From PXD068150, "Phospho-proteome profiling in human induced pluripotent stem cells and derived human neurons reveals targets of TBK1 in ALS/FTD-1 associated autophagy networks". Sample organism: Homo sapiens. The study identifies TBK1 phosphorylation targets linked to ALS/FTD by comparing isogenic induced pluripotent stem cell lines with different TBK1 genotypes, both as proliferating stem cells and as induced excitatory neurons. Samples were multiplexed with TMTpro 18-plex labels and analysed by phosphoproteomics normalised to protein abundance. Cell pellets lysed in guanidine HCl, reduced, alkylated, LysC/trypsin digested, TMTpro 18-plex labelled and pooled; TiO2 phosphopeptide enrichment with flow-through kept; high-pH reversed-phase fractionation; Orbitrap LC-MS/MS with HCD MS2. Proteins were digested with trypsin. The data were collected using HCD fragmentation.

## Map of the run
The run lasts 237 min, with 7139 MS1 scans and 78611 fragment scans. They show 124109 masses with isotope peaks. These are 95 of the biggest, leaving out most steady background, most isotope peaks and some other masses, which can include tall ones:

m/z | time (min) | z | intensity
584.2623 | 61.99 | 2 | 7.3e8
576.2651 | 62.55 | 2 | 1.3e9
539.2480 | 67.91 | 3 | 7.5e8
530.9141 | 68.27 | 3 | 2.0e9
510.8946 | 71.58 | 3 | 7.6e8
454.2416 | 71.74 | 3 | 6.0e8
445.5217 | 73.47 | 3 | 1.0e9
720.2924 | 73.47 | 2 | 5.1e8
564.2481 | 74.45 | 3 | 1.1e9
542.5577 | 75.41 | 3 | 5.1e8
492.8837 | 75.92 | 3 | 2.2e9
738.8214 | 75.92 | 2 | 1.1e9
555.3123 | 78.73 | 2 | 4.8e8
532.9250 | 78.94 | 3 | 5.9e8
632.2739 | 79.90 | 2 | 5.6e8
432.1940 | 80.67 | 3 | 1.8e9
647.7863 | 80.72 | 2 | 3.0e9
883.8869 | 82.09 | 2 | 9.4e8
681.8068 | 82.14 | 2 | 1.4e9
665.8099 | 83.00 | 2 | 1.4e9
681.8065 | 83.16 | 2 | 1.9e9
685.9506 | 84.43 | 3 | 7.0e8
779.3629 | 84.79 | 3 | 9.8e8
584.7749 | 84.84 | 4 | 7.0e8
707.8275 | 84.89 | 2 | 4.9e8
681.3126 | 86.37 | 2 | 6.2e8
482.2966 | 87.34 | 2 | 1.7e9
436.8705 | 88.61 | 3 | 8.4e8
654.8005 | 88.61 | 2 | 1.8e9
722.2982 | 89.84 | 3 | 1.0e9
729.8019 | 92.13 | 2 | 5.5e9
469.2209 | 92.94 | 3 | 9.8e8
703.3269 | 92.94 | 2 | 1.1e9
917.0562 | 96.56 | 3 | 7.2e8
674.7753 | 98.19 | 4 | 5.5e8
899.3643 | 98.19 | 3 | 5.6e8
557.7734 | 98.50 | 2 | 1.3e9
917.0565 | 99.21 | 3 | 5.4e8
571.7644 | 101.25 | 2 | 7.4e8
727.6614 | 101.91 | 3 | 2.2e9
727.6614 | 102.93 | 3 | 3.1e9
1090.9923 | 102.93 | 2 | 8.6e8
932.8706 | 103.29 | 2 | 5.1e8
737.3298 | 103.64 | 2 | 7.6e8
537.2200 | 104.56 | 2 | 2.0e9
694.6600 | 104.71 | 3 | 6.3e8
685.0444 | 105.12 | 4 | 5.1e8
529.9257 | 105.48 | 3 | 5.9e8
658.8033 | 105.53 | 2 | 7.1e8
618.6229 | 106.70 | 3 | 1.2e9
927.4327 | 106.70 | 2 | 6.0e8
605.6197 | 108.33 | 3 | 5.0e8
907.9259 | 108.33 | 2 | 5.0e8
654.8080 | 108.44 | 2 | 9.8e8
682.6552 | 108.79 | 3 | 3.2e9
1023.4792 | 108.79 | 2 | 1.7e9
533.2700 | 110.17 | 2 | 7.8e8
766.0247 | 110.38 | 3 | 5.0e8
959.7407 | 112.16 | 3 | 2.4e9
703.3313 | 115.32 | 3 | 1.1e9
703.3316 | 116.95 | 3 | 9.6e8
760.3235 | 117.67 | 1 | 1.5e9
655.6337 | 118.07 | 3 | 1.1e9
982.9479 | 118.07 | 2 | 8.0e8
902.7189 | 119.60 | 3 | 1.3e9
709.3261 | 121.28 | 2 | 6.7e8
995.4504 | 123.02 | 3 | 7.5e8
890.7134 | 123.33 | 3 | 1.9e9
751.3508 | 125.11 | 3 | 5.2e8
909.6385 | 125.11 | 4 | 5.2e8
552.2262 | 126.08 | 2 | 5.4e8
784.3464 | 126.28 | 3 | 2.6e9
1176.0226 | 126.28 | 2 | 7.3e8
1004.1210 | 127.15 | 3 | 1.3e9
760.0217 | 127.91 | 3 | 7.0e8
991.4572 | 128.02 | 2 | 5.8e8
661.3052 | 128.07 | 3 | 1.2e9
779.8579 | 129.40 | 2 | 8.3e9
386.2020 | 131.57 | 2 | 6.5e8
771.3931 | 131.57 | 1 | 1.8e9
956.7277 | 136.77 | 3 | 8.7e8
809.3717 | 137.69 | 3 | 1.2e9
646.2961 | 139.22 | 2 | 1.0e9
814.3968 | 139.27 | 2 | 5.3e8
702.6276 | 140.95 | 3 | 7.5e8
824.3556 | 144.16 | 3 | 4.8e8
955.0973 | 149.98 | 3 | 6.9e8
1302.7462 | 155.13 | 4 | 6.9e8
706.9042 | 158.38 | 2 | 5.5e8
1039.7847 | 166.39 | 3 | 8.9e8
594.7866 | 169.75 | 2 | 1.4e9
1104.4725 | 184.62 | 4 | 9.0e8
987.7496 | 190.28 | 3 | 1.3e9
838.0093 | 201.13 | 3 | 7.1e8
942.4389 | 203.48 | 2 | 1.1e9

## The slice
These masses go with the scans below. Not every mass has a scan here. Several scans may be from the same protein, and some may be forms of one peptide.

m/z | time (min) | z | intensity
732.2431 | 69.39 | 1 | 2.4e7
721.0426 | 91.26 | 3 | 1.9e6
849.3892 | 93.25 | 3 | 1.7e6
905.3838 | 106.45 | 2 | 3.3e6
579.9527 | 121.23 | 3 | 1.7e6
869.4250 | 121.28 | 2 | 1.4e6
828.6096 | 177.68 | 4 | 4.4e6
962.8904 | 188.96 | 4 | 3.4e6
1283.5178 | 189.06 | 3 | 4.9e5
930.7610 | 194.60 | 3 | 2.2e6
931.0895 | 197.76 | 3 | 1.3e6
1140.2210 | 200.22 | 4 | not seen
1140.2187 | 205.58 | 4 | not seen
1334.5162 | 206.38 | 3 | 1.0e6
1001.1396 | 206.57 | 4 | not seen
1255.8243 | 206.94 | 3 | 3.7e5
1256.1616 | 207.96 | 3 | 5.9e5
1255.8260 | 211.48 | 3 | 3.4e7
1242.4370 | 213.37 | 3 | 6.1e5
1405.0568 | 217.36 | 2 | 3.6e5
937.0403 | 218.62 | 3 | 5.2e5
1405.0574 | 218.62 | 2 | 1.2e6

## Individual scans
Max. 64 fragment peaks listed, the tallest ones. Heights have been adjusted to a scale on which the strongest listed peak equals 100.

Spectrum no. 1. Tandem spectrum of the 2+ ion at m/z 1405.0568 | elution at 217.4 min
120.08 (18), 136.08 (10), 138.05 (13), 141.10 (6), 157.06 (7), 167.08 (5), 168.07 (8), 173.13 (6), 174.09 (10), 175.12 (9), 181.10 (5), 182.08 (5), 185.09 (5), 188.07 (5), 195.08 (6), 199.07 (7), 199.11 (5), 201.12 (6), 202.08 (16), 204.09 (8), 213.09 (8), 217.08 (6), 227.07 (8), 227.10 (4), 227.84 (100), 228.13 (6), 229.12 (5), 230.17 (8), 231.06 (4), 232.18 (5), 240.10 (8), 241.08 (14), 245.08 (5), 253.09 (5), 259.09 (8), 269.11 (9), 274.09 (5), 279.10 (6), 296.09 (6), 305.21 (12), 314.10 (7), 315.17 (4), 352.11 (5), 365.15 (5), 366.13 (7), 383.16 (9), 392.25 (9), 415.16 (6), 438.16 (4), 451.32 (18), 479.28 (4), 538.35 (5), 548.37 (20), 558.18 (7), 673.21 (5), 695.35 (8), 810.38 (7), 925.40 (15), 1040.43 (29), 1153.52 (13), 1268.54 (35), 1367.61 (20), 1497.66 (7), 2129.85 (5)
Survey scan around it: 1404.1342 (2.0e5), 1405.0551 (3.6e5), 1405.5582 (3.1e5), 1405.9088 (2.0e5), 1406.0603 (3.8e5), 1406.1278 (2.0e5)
Assignments: 182.08 y1, 269.11 y2, 383.16 y3, 392.25 b1, 479.28 b2, 695.35 b4, 810.38 b5, 925.40 b6, 1040.43 b7, 1153.52 b8, 1268.54 b9, 1367.61 b10, 365.15 y3-H2O, 366.13 y3-NH3, 315.17 internal-SIN, 120.08 immonium F, 136.08 immonium Y, 305.21 intact tag
Best candidate: [TMTpro]-SSSEDDDLDVES[Phospho]DFDDASINSY
Certainty: leaning, 75%
Alternatives: [TMTpro]-SSSEDDDLDVESDFDDAS[Phospho]INSY, doubtful, 25%
The site of the modification is ambiguous.
Protein: Chromodomain-helicase-DNA-binding protein 4 (CHD4, Q14839)

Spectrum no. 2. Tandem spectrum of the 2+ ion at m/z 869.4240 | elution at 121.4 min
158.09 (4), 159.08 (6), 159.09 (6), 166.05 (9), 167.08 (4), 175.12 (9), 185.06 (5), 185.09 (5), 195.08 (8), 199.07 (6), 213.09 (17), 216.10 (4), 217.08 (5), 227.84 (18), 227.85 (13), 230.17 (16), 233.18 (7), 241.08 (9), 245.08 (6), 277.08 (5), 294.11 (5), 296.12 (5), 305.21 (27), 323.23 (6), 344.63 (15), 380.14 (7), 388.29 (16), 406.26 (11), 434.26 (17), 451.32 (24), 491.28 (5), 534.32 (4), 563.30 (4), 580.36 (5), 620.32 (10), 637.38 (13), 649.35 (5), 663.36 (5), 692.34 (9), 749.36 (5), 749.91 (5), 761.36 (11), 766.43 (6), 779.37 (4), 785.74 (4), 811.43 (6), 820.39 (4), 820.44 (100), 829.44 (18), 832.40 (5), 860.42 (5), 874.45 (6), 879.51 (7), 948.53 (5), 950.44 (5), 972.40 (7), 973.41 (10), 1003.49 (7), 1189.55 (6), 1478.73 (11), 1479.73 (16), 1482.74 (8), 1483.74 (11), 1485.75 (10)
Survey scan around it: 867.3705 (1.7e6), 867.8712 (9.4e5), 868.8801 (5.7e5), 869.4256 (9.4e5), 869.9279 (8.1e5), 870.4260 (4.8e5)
Assignments: 451.32 y1, 580.36 y2, 637.38 y3, 766.43 y4, 879.51 y5, 434.26 b1, 563.30 b2, 692.34 b3, 948.53 y6-H3PO4, 761.36 b4-H3PO4, 874.45 b5-H3PO4, 1003.49 b6-H3PO4, 1189.55 b8-H3PO4, 406.26 a1, 820.44 precursor-H3PO4^2, 860.42 precursor-H2O^2, 305.21 intact tag
Best candidate: [TMTpro]-EEES[Phospho]IEGEK[TMTpro]
Certainty: confident, 99%
Protein: Chromodomain-helicase-DNA-binding protein 4 (CHD4, Q14839)

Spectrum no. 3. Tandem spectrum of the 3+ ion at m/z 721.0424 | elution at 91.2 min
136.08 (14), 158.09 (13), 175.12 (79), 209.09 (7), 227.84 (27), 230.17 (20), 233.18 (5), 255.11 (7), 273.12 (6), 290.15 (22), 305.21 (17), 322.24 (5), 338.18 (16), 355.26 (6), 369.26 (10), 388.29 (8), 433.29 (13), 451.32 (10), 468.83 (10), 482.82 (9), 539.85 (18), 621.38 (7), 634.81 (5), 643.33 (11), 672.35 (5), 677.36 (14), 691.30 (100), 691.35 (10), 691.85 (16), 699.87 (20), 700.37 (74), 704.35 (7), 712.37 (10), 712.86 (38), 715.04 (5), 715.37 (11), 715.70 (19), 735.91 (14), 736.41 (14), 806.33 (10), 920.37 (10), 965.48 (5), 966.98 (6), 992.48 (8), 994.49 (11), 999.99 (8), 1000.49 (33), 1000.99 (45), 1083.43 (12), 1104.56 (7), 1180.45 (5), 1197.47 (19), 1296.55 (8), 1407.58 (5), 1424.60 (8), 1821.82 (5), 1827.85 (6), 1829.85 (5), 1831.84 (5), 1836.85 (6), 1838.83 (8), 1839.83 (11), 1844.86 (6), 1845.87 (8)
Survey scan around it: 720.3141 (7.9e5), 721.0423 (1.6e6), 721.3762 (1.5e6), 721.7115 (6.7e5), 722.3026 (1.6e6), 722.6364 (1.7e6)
Assignments: 175.12 y1, 290.15 y2, 691.30 y6, 806.33 y7, 920.37 y8, 1083.43 y9, 1197.47 y10, 1296.55 y11, 1424.60 y12, 369.26 b1^2, 433.29 b2^2, 482.82 b3^2, 539.85 b4^2, 621.38 b5^2, 735.91 b7^2, 158.09 y1-NH3, 273.12 y2-NH3, 1180.45 y10-NH3, 1407.58 y12-NH3, 715.04 precursor-H2O^3, 715.37 precursor-NH3^3, 136.08 immonium Y, 305.21 intact tag, 715.70 precursor-NH3^3 isotope, 736.41 b7^2 isotope
Best candidate: [TMTpro]-K[TMTpro]QVNYNDGSQEDR
Certainty: confident, 99%
Protein: Chromodomain-helicase-DNA-binding protein 4 (CHD4, Q14839)

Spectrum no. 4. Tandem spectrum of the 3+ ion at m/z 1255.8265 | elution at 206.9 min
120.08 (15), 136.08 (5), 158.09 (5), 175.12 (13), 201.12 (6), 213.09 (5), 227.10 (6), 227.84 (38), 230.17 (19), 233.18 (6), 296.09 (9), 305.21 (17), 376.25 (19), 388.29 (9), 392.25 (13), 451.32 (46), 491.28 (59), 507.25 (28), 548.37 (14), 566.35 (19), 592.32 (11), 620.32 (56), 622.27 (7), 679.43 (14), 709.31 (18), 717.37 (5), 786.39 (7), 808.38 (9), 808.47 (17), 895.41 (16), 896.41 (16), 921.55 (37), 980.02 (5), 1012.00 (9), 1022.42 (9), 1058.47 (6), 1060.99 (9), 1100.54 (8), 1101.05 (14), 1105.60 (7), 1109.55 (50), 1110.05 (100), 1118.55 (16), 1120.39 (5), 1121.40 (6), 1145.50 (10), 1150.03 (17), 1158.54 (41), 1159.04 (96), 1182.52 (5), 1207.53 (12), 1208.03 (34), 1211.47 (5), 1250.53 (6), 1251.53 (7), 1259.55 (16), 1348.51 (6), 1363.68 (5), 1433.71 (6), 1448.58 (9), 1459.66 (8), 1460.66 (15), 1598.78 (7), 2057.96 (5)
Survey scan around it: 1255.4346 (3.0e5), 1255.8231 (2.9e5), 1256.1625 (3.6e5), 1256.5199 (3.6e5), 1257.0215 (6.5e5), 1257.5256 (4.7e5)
Assignments: 175.12 y1, 507.25 y5, 622.27 y6, 709.31 y7, 808.38 y8, 895.41 y9, 1058.47 y10, 1145.50 y11, 1259.55 y12, 1459.66 y14, 392.25 b1, 1120.39 b7, 1348.51 b9, 158.09 y1-NH3, 1022.42 b7-H3PO4, 1250.53 b9-H3PO4, 120.08 immonium F, 136.08 immonium Y, 305.21 intact tag, 896.41 y9 isotope, 1121.40 b7 isotope, 1251.53 b9-H3PO4 isotope
Best candidate: [TMTpro]-SS[Phospho]SEDDDLDVES[Phospho]DFDDASINSYSVSDGSTSR
Certainty: tentative, 45%
Alternatives: [TMTpro]-SSS[Phospho]EDDDLDVES[Phospho]DFDDASINSYSVSDGSTSR, tentative, 40%
The site of the modification is ambiguous.
Protein: Chromodomain-helicase-DNA-binding protein 4 (CHD4, Q14839), if the peptide is right

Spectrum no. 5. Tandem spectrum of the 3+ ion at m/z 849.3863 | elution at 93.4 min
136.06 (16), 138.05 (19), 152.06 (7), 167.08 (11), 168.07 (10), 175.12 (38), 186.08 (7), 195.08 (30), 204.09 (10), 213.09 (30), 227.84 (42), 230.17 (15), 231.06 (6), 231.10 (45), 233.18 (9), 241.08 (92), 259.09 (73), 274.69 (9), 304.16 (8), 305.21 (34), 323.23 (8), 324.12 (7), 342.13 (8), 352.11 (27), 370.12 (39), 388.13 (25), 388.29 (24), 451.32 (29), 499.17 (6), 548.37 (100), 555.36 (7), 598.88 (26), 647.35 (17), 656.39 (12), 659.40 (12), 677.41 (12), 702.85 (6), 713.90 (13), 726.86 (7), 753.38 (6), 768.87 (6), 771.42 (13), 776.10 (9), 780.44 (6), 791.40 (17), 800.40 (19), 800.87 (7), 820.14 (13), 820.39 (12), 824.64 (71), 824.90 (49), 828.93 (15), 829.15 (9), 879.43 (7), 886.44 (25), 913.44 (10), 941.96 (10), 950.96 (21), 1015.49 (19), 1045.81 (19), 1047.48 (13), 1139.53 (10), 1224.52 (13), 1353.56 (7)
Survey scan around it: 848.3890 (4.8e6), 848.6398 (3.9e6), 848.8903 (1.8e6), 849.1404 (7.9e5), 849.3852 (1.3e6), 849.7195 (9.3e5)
Assignments: 451.32 y1, 548.37 y2, 274.69 y2^2, 677.41 y3, 555.36 y4^2, 598.88 y5^2, 656.39 y6^2, 713.90 y7^2, 771.42 y8^2, 828.93 y9^2, 886.44 y10^2, 950.96 y11^2, 1015.49 y12^2, 259.09 b2, 388.13 b3, 659.40 y3-H2O, 941.96 y11-H2O^2, 241.08 b2-H2O, 370.12 b3-H2O, 499.17 b4-H2O, 231.10 a2, 231.06 internal-DD, 305.21 intact tag
Best candidate: EEEEEEDDDDDSK[TMTpro]EPK[TMTpro]
Certainty: confident, 99%
Protein: Chromodomain-helicase-DNA-binding protein 4 (CHD4, Q14839)

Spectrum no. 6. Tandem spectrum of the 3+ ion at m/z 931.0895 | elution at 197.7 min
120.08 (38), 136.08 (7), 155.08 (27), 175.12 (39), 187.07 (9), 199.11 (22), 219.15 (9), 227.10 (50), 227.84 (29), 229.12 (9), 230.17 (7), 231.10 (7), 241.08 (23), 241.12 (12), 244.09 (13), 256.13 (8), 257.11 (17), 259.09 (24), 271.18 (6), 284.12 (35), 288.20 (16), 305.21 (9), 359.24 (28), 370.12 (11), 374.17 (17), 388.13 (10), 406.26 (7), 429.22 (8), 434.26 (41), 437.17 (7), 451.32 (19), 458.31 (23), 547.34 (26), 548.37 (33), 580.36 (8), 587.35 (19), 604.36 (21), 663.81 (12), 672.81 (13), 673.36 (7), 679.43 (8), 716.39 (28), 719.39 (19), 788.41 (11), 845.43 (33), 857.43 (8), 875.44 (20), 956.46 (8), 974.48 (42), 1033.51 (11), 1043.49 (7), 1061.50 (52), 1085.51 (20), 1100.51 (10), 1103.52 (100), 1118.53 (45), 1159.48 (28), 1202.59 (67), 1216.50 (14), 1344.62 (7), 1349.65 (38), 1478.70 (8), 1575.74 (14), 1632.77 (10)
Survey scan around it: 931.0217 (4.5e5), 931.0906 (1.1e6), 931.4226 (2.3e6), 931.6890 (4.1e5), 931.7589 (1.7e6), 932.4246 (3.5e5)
Assignments: 175.12 y1, 288.20 y2, 359.24 y3, 458.31 y4, 587.35 y5, 716.39 y6, 845.43 y7, 974.48 y8, 1103.52 y9, 1202.59 y10, 1349.65 y11, 1478.70 y12, 1575.74 y13, 1632.77 y14, 434.26 b1, 547.34 b2, 604.36 b3, 719.39 b4, 1159.48 b8, 1216.50 b9, 271.18 y2-NH3, 956.46 y8-H2O, 1085.51 y9-H2O, 788.41 b5-H3PO4, 875.44 b6-H3PO4, 1061.50 b8-H3PO4, 1118.53 b9-H3PO4, 1344.62 b11-H3PO4, 406.26 a1, 155.08 internal-GP, 187.07 internal-GE, 199.11 internal-PE-CO, 227.10 internal-PE, 229.12 internal-VE, 231.10 internal-EE-CO, 241.08 internal-EE-H2O, 244.09 internal-GEG, 259.09 internal-EE, 284.12 internal-EGP, 370.12 internal-EEE-H2O, 374.17 internal-PEF, 388.13 internal-EEE, 120.08 immonium F, 305.21 intact tag
Best candidate: [TMTpro]-Q[Deamidated]LGDS[Phospho]SGEGPEFVEEEEEVALR
Certainty: fairly confident, 90%
Protein: Chromodomain-helicase-DNA-binding protein 4 (CHD4, Q14839)

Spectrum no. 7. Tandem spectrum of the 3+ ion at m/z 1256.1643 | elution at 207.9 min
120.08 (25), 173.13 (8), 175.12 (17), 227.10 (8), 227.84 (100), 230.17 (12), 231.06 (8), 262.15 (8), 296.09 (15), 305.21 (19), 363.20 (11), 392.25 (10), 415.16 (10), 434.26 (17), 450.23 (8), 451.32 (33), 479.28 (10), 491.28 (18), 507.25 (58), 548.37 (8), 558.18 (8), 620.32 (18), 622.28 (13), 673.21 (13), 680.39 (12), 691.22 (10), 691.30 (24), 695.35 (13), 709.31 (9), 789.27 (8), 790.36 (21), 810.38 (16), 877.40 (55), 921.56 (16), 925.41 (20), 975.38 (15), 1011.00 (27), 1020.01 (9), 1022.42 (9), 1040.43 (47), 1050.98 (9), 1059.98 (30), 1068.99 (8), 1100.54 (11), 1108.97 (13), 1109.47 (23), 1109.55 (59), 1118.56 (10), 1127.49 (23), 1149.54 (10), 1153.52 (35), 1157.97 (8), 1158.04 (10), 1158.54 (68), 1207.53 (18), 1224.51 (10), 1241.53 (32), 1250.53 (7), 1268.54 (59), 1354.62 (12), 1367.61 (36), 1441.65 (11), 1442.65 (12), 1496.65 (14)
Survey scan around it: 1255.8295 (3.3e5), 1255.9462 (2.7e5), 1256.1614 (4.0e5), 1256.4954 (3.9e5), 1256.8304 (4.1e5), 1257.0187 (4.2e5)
Assignments: 175.12 y1, 262.15 y2, 363.20 y3, 450.23 y4, 507.25 y5, 622.28 y6, 789.27 y7, 975.38 y9, 392.25 b1, 479.28 b2, 695.35 b4, 810.38 b5, 925.41 b6, 1040.43 b7, 1153.52 b8, 1268.54 b9, 1367.61 b10, 1496.65 b11, 691.30 y7-H3PO4, 790.36 y8-H3PO4, 877.40 y9-H3PO4, 1127.49 y11-H3PO4, 1241.53 y12-H3PO4, 1354.62 y13-H3PO4, 1441.65 y14-H3PO4, 1022.42 b7-H2O, 1250.53 b9-H2O, 231.06 internal-DD, 120.08 immonium F, 305.21 intact tag, 1442.65 y14-H3PO4 isotope
Best candidate: [TMTpro]-SSSEDDDLDVES[Phospho]DFDDASINSYSVS[Phospho]DGSTSR isolated at M+1
Certainty: fairly confident, 85%
Alternatives: [TMTpro]-SSSEDDDLDVESDFDDAS[Phospho]INSYSVS[Phospho]DGSTSR isolated at M+1, doubtful, 15%
The site of the modification is ambiguous.
Protein: Chromodomain-helicase-DNA-binding protein 4 (CHD4, Q14839)

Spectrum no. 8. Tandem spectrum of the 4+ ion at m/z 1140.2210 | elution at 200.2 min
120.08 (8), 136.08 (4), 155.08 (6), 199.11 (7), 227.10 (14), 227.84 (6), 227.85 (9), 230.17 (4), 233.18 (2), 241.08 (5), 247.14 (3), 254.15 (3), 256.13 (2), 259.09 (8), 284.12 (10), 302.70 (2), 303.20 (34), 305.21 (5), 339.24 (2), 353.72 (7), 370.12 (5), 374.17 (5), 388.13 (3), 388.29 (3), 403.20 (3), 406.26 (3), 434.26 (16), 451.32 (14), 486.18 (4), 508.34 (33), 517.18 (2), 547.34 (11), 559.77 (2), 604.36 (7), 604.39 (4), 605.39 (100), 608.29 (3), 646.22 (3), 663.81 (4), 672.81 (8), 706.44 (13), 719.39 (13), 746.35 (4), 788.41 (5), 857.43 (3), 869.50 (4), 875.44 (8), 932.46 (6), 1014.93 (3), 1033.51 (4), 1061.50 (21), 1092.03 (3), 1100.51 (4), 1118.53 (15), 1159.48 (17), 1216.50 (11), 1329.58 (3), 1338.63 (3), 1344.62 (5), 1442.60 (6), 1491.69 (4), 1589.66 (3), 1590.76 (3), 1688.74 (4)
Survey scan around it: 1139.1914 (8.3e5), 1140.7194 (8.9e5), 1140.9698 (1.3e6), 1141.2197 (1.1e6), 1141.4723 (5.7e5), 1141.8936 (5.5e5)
Assignments: none
Best candidate: no confident match

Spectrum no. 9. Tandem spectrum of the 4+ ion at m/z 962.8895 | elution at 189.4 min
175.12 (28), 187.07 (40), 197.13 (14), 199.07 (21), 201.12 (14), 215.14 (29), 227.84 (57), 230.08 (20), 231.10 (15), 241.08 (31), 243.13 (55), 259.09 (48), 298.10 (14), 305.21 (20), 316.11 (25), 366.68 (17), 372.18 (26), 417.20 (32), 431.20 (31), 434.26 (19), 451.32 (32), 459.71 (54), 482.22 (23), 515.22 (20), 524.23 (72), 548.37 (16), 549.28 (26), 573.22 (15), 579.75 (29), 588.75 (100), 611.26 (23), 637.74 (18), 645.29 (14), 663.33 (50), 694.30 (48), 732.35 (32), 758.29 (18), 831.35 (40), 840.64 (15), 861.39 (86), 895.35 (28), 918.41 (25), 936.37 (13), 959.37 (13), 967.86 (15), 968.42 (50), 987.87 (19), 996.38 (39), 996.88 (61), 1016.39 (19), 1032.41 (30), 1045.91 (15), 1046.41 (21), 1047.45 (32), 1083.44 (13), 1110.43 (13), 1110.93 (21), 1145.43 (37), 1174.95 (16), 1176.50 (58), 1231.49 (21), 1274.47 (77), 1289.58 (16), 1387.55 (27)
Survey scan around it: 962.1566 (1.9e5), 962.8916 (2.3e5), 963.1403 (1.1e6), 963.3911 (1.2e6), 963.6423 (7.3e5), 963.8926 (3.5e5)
Assignments: 175.12 y1, 482.22 y3, 611.26 y4, 758.29 y5, 895.35 y6, 1032.41 y7, 967.86 y15^2, 996.38 y16^2, 1045.91 y17^2, 1110.43 y18^2, 1174.95 y19^2, 1231.49 y20^2, 434.26 b1, 549.28 b2, 663.33 b3, 959.37 b5, 1016.39 b6, 1145.43 b7, 1274.47 b8, 1387.55 b9, 694.30 y5-CH4SO, 831.35 y6-CH4SO, 968.42 y7-CH4SO, 1083.44 y8-CH4SO, 987.87 y16-NH3^2, 732.35 b4-H3PO4, 861.39 b5-H3PO4, 918.41 b6-H3PO4, 1047.45 b7-H3PO4, 1176.50 b8-H3PO4, 1289.58 b9-H3PO4, 187.07 internal-EG, 215.14 internal-EI-CO, 230.08 internal-DN, 231.10 internal-EE-CO, 241.08 internal-EE-H2O, 243.13 internal-EI, 259.09 internal-EE, 298.10 internal-EGE-H2O, 316.11 internal-EGE, 372.18 internal-EEI, 305.21 intact tag, 996.88 y16^2 isotope, 1046.41 y17^2 isotope, 1110.93 y18^2 isotope
Best candidate: [TMTpro]-EDNS[Phospho]EGEEILEEVGGDLEEEDDHHM[Oxidation]EFC[Carbamidomethyl]R
Certainty: confident, 99%
Protein: Chromodomain-helicase-DNA-binding protein 4 (CHD4, Q14839)

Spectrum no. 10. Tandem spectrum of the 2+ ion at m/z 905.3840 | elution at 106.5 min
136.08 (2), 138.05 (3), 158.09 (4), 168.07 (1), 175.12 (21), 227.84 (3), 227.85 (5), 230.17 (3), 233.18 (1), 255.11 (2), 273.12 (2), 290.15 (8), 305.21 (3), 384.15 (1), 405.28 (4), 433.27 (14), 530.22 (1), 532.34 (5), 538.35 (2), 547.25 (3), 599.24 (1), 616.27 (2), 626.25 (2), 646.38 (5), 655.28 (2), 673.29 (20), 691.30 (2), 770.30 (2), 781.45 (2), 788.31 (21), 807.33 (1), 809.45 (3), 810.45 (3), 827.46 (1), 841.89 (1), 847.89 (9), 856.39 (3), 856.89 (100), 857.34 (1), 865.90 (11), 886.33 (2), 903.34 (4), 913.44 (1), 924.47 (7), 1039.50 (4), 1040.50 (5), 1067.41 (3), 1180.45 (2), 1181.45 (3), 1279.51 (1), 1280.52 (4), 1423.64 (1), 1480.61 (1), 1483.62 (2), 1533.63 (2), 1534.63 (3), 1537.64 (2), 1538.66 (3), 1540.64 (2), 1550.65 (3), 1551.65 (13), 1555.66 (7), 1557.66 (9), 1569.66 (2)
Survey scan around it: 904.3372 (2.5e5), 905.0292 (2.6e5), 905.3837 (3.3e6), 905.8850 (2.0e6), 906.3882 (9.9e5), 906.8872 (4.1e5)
Assignments: 175.12 y1, 290.15 y2, 547.25 y4, 691.30 y6, 433.27 b1, 532.34 b2, 646.38 b3, 158.09 y1-NH3, 273.12 y2-NH3, 530.22 y4-NH3, 616.27 y5-H2O, 673.29 y6-H2O, 788.31 y7-H2O, 903.34 y8-H2O, 405.28 a1, 856.39 precursor-H3PO4^2, 136.08 immonium Y, 305.21 intact tag
Best candidate: [TMTpro]-QVNY[Phospho]N[Deamidated]DGSQEDR
Certainty: tentative, 40%
Alternatives: [TMTpro]-QVNYNDGS[Phospho]QEDR isolated at M+1, doubtful, 30%
Protein: Chromodomain-helicase-DNA-binding protein 4 (CHD4, Q14839), if the peptide is right

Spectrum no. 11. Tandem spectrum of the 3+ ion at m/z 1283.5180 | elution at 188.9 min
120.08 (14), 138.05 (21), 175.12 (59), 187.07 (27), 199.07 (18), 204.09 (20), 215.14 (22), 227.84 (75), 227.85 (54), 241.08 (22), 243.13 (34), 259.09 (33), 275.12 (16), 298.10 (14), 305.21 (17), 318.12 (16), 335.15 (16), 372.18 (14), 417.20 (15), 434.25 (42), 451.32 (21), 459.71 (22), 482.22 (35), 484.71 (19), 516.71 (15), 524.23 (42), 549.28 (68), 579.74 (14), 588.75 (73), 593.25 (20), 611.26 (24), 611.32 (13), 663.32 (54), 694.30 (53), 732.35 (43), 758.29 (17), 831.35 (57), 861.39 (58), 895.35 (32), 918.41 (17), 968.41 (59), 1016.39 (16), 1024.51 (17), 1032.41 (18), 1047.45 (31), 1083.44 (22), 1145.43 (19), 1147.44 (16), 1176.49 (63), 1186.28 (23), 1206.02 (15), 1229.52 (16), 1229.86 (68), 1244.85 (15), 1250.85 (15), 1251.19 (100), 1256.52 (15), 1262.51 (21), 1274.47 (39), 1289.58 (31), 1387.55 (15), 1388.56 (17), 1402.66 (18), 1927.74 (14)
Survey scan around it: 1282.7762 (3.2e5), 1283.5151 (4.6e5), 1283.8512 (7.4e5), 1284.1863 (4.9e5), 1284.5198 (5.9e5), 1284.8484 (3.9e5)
Same neutral mass as scan 9, at another charge. The peaks in common include scan 9's b8, b9, y1, y3, y4, y5, y6 and y7.
Assignments: 175.12 y1, 335.15 y2, 482.22 y3, 611.26 y4, 758.29 y5, 895.35 y6, 1032.41 y7, 516.71 y7^2, 1147.44 y8, 434.25 b1, 549.28 b2, 663.32 b3, 1016.39 b6, 1145.43 b7, 1274.47 b8, 1387.55 b9, 318.12 y2-NH3, 593.25 y4-H2O, 694.30 y5-CH4SO, 831.35 y6-CH4SO, 968.41 y7-CH4SO, 484.71 y7-CH4SO^2, 1083.44 y8-CH4SO, 1927.74 y16-CH4SO, 732.35 b4-H3PO4, 861.39 b5-H3PO4, 918.41 b6-H3PO4, 1047.45 b7-H3PO4, 1176.49 b8-H3PO4, 1289.58 b9-H3PO4, 1402.66 b10-H3PO4, 1250.85 precursor-H3PO4^3, 187.07 internal-EG, 215.14 internal-EI-CO, 241.08 internal-EE-H2O, 243.13 internal-EI, 259.09 internal-EE, 275.12 internal-HH, 372.18 internal-EEI, 120.08 immonium F, 305.21 intact tag, 1388.56 b9 isotope
Best candidate: [TMTpro]-EDNS[Phospho]EGEEILEEVGGDLEEEDDHHM[Oxidation]EFC[Carbamidomethyl]R
Certainty: confident, 99%
Protein: Chromodomain-helicase-DNA-binding protein 4 (CHD4, Q14839)

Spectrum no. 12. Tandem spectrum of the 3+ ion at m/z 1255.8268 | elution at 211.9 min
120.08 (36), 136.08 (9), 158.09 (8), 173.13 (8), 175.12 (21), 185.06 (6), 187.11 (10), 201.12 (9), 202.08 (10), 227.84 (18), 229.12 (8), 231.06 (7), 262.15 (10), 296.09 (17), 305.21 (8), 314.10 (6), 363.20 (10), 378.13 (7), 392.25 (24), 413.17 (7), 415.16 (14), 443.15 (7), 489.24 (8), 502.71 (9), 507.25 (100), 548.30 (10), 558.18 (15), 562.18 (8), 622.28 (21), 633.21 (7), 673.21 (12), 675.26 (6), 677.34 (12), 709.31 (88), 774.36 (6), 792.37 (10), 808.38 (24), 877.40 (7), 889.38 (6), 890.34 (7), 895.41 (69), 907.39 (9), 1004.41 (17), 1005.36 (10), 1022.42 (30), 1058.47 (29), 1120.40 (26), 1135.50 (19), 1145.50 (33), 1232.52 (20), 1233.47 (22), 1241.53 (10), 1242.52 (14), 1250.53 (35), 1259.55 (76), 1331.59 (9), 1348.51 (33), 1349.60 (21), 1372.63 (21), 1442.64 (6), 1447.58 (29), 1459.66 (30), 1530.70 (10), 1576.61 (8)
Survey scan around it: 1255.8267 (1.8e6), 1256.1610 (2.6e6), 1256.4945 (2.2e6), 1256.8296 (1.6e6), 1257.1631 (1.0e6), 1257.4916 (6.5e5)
Assignments: 175.12 y1, 262.15 y2, 363.20 y3, 507.25 y5, 622.28 y6, 709.31 y7, 808.38 y8, 895.41 y9, 1058.47 y10, 1145.50 y11, 1259.55 y12, 1372.63 y13, 1459.66 y14, 1530.70 y15, 392.25 b1, 890.34 b5, 1005.36 b6, 1120.40 b7, 1233.47 b8, 1348.51 b9, 1447.58 b10, 1576.61 b11, 158.09 y1-NH3, 489.24 y5-H2O, 877.40 y9-H2O, 1241.53 y12-H2O, 1242.52 y12-NH3, 1442.64 y14-NH3, 548.30 b3-H3PO4, 677.34 b4-H3PO4, 792.37 b5-H3PO4, 907.39 b6-H3PO4, 1022.42 b7-H3PO4, 1135.50 b8-H3PO4, 1250.53 b9-H3PO4, 1349.60 b10-H3PO4, 173.13 internal-SI-CO, 187.11 internal-SV, 201.12 internal-SI, 202.08 internal-NS, 229.12 internal-DL, 231.06 internal-DD, 378.13 internal-DFD, 120.08 immonium F, 136.08 immonium Y, 305.21 intact tag
Best candidate: [TMTpro]-SSS[Phospho]EDDDLDVES[Phospho]DFDDASINSYSVSDGSTSR
Certainty: tentative, 60%
Alternatives: [TMTpro]-SS[Phospho]SEDDDLDVES[Phospho]DFDDASINSYSVSDGSTSR, doubtful, 35%
The site of the modification is ambiguous.
Protein: Chromodomain-helicase-DNA-binding protein 4 (CHD4, Q14839)

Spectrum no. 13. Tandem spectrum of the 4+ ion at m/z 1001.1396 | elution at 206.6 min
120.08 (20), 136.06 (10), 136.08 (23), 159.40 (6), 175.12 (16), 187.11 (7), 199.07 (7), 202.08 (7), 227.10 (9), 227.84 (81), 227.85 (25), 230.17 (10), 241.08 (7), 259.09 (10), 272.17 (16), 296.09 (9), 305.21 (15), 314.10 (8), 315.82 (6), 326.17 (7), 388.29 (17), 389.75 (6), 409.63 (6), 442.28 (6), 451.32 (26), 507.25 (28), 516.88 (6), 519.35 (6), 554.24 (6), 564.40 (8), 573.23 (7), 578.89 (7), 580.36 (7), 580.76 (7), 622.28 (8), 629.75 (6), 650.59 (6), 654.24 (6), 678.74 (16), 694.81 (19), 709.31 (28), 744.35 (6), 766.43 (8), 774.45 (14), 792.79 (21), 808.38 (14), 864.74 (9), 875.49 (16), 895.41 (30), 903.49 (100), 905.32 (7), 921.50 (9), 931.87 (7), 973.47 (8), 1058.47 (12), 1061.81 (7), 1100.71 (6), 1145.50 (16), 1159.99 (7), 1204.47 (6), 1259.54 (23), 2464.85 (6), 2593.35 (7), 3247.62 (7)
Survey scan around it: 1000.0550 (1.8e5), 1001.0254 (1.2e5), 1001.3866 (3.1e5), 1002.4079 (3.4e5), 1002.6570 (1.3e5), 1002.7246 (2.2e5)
Assignments: 175.12 y1, 507.25 y5, 622.28 y6, 709.31 y7, 808.38 y8, 895.41 y9, 1058.47 y10, 1145.50 y11, 1259.54 y12, 678.74 b8^2, 792.79 b10^2, 629.75 b8-H3PO4^2, 120.08 immonium F, 136.08 immonium Y, 305.21 intact tag
Best candidate: [TMTpro]-RSS[Phospho]S[Phospho]EDDDLDVES[Phospho]DFDDASINSYSVSDGSTSR
Certainty: doubtful, 25%
Alternatives: [TMTpro]-RS[Phospho]SS[Phospho]EDDDLDVES[Phospho]DFDDASINSYSVSDGSTSR, doubtful, 20%; [TMTpro]-RS[Phospho]S[Phospho]SEDDDLDVES[Phospho]DFDDASINSYSVSDGSTSR, doubtful, 20%; [TMTpro]-RS[Phospho]S[Phospho]SEDDDLDVESDFDDAS[Phospho]INSYSVSDGSTSR, doubtful, 15%
The site of the modification is ambiguous.
Protein: Chromodomain-helicase-DNA-binding protein 4 (CHD4, Q14839)

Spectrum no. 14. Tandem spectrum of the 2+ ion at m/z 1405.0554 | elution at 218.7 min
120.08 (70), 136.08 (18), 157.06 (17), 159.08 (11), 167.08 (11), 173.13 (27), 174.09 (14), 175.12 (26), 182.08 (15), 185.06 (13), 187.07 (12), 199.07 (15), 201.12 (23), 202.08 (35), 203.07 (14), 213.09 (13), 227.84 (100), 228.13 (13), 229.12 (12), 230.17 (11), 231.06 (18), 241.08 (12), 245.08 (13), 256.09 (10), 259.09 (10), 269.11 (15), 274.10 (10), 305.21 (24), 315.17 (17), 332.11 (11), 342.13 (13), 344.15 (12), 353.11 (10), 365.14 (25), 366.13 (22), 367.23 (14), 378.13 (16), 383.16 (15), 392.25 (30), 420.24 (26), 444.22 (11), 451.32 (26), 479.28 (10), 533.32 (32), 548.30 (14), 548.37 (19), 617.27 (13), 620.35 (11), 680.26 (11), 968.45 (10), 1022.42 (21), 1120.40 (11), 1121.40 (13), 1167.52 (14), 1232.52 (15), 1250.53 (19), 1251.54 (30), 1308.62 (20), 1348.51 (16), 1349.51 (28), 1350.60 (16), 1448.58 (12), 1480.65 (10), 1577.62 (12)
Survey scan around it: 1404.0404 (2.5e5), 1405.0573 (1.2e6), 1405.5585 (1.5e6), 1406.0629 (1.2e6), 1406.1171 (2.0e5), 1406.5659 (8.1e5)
Assignments: 182.08 y1, 269.11 y2, 383.16 y3, 392.25 b1, 479.28 b2, 1120.40 b7, 1348.51 b9, 365.14 y3-H2O, 366.13 y3-NH3, 548.30 b3-H3PO4, 1022.42 b7-H3PO4, 1250.53 b9-H3PO4, 256.09 internal-DAS-H2O, 274.10 internal-DAS, 315.17 internal-SIN, 332.11 internal-ESD, 344.15 internal-DDL, 378.13 internal-DFD, 120.08 immonium F, 136.08 immonium Y, 305.21 intact tag, 1121.40 b7 isotope, 1251.54 b9-H3PO4 isotope
Best candidate: [TMTpro]-SSS[Phospho]EDDDLDVESDFDDASINSY
Certainty: fairly confident, 85%
Protein: Chromodomain-helicase-DNA-binding protein 4 (CHD4, Q14839)

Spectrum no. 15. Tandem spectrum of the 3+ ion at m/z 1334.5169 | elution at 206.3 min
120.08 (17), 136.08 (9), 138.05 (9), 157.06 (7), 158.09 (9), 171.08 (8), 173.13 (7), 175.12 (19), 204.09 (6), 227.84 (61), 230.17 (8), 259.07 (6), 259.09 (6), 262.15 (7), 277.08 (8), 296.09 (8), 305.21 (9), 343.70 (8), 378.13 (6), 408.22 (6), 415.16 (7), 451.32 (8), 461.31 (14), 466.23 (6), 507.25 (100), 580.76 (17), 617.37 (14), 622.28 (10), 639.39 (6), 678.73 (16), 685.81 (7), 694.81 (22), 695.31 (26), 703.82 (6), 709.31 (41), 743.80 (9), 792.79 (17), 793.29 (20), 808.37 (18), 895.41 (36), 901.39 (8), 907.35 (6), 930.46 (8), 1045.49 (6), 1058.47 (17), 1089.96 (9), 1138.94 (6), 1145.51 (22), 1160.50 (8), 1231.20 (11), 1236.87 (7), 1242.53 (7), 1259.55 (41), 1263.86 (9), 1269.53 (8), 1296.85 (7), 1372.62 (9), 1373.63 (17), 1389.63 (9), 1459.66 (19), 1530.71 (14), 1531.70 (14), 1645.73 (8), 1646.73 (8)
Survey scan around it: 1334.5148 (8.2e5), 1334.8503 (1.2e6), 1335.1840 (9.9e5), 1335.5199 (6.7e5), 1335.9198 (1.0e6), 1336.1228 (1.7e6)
Assignments: 175.12 y1, 262.15 y2, 507.25 y5, 622.28 y6, 709.31 y7, 808.37 y8, 895.41 y9, 1058.47 y10, 1145.51 y11, 1259.55 y12, 1372.62 y13, 1459.66 y14, 1530.71 y15, 1645.73 y16, 461.31 b1, 678.73 b8^2, 792.79 b10^2, 158.09 y1-NH3, 1242.53 y12-NH3, 1160.50 y22-H3PO4^2, 617.37 b3-H3PO4, 743.80 b10-H3PO4^2, 378.13 internal-DFD, 120.08 immonium F, 136.08 immonium Y, 305.21 intact tag, 793.29 b10^2 isotope, 1531.70 y15 isotope, 1646.73 y16 isotope
Best candidate: [TMTpro]-RSS[Phospho]S[Phospho]EDDDLDVES[Phospho]DFDDASINSYSVSDGSTSR
Certainty: tentative, 60%
Alternatives: [TMTpro]-RS[Phospho]SS[Phospho]EDDDLDVES[Phospho]DFDDASINSYSVSDGSTSR, doubtful, 35%
The site of the modification is ambiguous.
Protein: Chromodomain-helicase-DNA-binding protein 4 (CHD4, Q14839)

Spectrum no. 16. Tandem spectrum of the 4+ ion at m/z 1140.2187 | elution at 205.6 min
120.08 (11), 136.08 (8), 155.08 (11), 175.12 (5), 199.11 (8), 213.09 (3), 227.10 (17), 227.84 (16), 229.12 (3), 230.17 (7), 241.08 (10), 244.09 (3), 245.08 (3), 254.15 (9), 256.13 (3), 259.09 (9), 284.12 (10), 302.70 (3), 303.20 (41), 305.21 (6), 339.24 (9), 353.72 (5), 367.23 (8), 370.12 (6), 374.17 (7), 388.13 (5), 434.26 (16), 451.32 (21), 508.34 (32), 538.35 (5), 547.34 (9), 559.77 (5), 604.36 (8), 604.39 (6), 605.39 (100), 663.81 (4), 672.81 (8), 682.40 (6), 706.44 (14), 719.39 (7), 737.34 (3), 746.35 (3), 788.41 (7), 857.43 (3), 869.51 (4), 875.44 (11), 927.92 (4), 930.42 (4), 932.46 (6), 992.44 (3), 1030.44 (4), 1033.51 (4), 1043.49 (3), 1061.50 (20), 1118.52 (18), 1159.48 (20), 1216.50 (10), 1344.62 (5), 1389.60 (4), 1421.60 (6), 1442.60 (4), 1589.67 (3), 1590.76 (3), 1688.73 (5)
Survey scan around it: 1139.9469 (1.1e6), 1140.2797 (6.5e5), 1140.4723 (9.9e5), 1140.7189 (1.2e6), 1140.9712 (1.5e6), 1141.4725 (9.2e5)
Assignments: none
Best candidate: none found

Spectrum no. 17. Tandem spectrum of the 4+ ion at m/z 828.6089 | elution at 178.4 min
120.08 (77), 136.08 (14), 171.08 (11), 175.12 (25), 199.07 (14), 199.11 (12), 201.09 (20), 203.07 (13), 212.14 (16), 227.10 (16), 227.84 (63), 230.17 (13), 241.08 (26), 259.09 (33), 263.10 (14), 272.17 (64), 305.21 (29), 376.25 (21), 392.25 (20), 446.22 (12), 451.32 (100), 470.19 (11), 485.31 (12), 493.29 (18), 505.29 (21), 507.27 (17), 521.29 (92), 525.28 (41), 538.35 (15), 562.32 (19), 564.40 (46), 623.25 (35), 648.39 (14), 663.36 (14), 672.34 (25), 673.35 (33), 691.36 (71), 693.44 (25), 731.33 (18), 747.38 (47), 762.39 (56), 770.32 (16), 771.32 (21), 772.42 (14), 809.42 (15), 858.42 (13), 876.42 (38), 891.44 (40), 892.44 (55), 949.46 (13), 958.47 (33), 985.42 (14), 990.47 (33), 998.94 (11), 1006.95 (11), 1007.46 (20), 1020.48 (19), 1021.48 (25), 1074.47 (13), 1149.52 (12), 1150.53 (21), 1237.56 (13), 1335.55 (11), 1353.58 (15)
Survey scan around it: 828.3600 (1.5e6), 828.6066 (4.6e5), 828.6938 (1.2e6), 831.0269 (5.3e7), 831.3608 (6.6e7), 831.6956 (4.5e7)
Assignments: 451.32 y1, 564.40 y2, 693.44 y3, 392.25 b1, 521.29 b2, 747.38 b4, 876.42 b5, 990.47 b6, 858.42 b5-H2O, 493.29 a2, 470.19 internal-PEEN, 305.21 intact tag
Best candidate: [TMTpro]-SEPEENIDS[Phospho]NS[Phospho]ES[Phospho]EREEIELK[TMTpro]
Certainty: leaning, 75%
Protein: AT-rich interactive domain-containing protein 4A (ARID4A, P29374), if the peptide is right

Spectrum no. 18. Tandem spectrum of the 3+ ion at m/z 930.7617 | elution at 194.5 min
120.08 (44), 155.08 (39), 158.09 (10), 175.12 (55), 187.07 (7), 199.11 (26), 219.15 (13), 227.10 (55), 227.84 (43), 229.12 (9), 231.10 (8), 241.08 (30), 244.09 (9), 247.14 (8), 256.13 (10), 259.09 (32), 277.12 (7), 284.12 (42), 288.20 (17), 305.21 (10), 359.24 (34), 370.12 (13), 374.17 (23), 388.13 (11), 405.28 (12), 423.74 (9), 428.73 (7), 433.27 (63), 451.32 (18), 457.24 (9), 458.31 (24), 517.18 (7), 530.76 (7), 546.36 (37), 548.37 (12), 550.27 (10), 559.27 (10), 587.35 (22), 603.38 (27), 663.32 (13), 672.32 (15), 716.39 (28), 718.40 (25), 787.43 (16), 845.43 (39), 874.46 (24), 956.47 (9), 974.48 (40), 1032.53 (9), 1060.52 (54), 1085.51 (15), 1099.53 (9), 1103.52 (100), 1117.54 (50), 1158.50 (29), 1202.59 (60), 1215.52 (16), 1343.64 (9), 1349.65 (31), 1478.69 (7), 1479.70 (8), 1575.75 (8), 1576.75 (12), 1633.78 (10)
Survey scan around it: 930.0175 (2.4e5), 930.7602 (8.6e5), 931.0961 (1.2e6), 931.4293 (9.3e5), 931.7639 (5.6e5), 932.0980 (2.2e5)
Against scan 6, this peptide measures about 0.98 Da lighter. The peaks in common include scan 6's y6, y7, y8, y9, y10, y11, y12 and y13. Shifted by that mass: scan 6's b1 to 433.27, b2 to 546.36, b3 to 603.38, b4 to 718.40, b8 to 1158.50.
Assignments: 175.12 y1, 288.20 y2, 359.24 y3, 458.31 y4, 587.35 y5, 716.39 y6, 845.43 y7, 974.48 y8, 1103.52 y9, 1202.59 y10, 1349.65 y11, 1478.69 y12, 1575.75 y13, 433.27 b1, 546.36 b2, 603.38 b3, 718.40 b4, 1158.50 b8, 1215.52 b9, 158.09 y1-NH3, 956.47 y8-H2O, 1085.51 y9-H2O, 787.43 b5-H3PO4, 874.46 b6-H3PO4, 1060.52 b8-H3PO4, 1117.54 b9-H3PO4, 1343.64 b11-H3PO4, 405.28 a1, 155.08 internal-GP, 187.07 internal-GE, 199.11 internal-PE-CO, 219.15 internal-FV-CO, 227.10 internal-PE, 229.12 internal-VE, 231.10 internal-EE-CO, 241.08 internal-EE-H2O, 244.09 internal-GEG, 247.14 internal-FV, 259.09 internal-EE, 277.12 internal-EF, 284.12 internal-EGP, 370.12 internal-EEE-H2O, 374.17 internal-PEF, 388.13 internal-EEE, 517.18 internal-EEEE, 120.08 immonium F, 305.21 intact tag, 1479.70 y12 isotope, 1576.75 y13 isotope
Best candidate: [TMTpro]-QLGDS[Phospho]SGEGPEFVEEEEEVALR
Certainty: leaning, 75%
Alternatives: [TMTpro]-QLGDSS[Phospho]GEGPEFVEEEEEVALR, doubtful, 25%
The site of the modification is ambiguous.
Protein: Chromodomain-helicase-DNA-binding protein 4 (CHD4, Q14839)

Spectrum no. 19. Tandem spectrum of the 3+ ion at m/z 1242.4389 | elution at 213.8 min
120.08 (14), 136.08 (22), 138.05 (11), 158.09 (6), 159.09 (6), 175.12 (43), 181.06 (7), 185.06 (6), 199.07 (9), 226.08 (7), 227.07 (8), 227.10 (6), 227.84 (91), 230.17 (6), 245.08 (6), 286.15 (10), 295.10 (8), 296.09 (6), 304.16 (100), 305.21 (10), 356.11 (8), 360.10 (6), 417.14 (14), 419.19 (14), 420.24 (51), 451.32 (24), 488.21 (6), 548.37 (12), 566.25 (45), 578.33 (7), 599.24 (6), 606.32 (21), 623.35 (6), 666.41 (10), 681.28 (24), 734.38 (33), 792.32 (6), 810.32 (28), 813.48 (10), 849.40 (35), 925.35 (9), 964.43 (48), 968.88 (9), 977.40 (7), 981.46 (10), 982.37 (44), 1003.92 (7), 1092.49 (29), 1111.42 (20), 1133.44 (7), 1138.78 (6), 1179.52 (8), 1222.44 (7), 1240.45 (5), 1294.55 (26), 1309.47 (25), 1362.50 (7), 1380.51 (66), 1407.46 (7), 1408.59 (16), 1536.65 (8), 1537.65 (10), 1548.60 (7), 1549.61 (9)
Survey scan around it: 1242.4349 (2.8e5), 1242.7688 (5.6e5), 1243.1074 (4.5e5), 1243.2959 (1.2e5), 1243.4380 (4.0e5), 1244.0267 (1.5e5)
Assignments: 175.12 y1, 304.16 y2, 419.19 y3, 566.25 y4, 681.28 y5, 810.32 y6, 925.35 y7, 982.37 y8, 1111.42 y9, 1240.45 y10, 1407.46 y11, 420.24 b1, 606.32 b2, 734.38 b3, 849.40 b4, 964.43 b5, 1092.49 b6, 1179.52 b7, 1294.55 b8, 1408.59 b9, 1536.65 b10, 158.09 y1-NH3, 286.15 y2-H2O, 792.32 y6-H2O, 1222.44 y10-H2O, 1309.47 y11-H3PO4, 1380.51 y12-H3PO4, 578.33 a2, 227.07 internal-DE-H2O, 245.08 internal-DE, 360.10 internal-DED, 120.08 immonium F, 136.08 immonium Y, 159.09 immonium W, 305.21 intact tag, 1537.65 b10 isotope
Best candidate: [TMTpro]-DWQDDQSDNQS[Phospho]DYS[Phospho]VAS[Phospho]EEGDEDFDER
Certainty: tentative, 40%
Alternatives: [TMTpro]-DWQDDQSDNQS[Phospho]DY[Phospho]SVAS[Phospho]EEGDEDFDER, doubtful, 35%; [TMTpro]-DWQDDQSDNQSDY[Phospho]S[Phospho]VAS[Phospho]EEGDEDFDER, doubtful, 25%
The site of the modification is ambiguous.
Protein: Chromodomain-helicase-DNA-binding protein 4 (CHD4, Q14839)

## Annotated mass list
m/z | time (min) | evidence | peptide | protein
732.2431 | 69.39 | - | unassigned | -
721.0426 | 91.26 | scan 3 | [TMTpro]-K[TMTpro]QVNYNDGSQEDR | CHD4
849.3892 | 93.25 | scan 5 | EEEEEEDDDDDSK[TMTpro]EPK[TMTpro] | CHD4
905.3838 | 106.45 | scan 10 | [TMTpro]-QVNY[Phospho]N[Deamidated]DGSQEDR (only a guess) | CHD4, if the peptide is right
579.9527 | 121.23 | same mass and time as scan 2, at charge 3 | [TMTpro]-EEES[Phospho]IEGEK[TMTpro] | CHD4
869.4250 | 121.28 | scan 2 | [TMTpro]-EEES[Phospho]IEGEK[TMTpro] | CHD4
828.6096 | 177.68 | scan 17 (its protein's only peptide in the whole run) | [TMTpro]-SEPEENIDS[Phospho]NS[Phospho]ES[Phospho]EREEIELK[TMTpro] (uncertain) | ARID4A, if the peptide is right (rests on one peptide)
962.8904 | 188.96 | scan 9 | [TMTpro]-EDNS[Phospho]EGEEILEEVGGDLEEEDDHHM[Oxidation]EFC[Carbamidomethyl]R | CHD4
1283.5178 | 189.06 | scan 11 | [TMTpro]-EDNS[Phospho]EGEEILEEVGGDLEEEDDHHM[Oxidation]EFC[Carbamidomethyl]R | CHD4
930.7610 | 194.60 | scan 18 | [TMTpro]-QLGDS[Phospho]SGEGPEFVEEEEEVALR (site uncertain) | CHD4
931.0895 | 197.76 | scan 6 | [TMTpro]-Q[Deamidated]LGDS[Phospho]SGEGPEFVEEEEEVALR | CHD4
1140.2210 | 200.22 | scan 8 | unassigned | -
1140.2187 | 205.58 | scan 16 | unassigned | -
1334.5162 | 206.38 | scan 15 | [TMTpro]-RSS[Phospho]S[Phospho]EDDDLDVES[Phospho]DFDDASINSYSVSDGSTSR (site uncertain) | CHD4
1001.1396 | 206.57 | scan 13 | [TMTpro]-RSS[Phospho]S[Phospho]EDDDLDVES[Phospho]DFDDASINSYSVSDGSTSR (site uncertain) | CHD4
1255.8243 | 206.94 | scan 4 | [TMTpro]-SS[Phospho]SEDDDLDVES[Phospho]DFDDASINSYSVSDGSTSR (only a guess) | CHD4, if the peptide is right
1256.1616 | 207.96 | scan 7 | [TMTpro]-SSSEDDDLDVES[Phospho]DFDDASINSYSVS[Phospho]DGSTSR isolated at M+1 (site uncertain) | CHD4
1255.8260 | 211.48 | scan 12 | [TMTpro]-SSS[Phospho]EDDDLDVES[Phospho]DFDDASINSYSVSDGSTSR (site uncertain) | CHD4
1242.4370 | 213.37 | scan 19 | [TMTpro]-DWQDDQSDNQS[Phospho]DYS[Phospho]VAS[Phospho]EEGDEDFDER (site uncertain) | CHD4
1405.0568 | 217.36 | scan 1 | [TMTpro]-SSSEDDDLDVES[Phospho]DFDDASINSY (site uncertain) | CHD4
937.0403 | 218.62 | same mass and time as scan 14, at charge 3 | [TMTpro]-SSS[Phospho]EDDDLDVESDFDDASINSY | CHD4
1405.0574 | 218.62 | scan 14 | [TMTpro]-SSS[Phospho]EDDDLDVESDFDDASINSY | CHD4

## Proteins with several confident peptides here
- Scans 1, 2, 3, 5, 6, 7, 9, 11, 12, 13, 14, 15, 18 and 19: 9 peptides of Chromodomain-helicase-DNA-binding protein 4 (CHD4, Q14839). These scans cover residues 81-102, 134-149, 307-338, 425-453, 1341-1380 and 1573-1581 of its 1912 residues. Scans 4 and 10 may belong here too.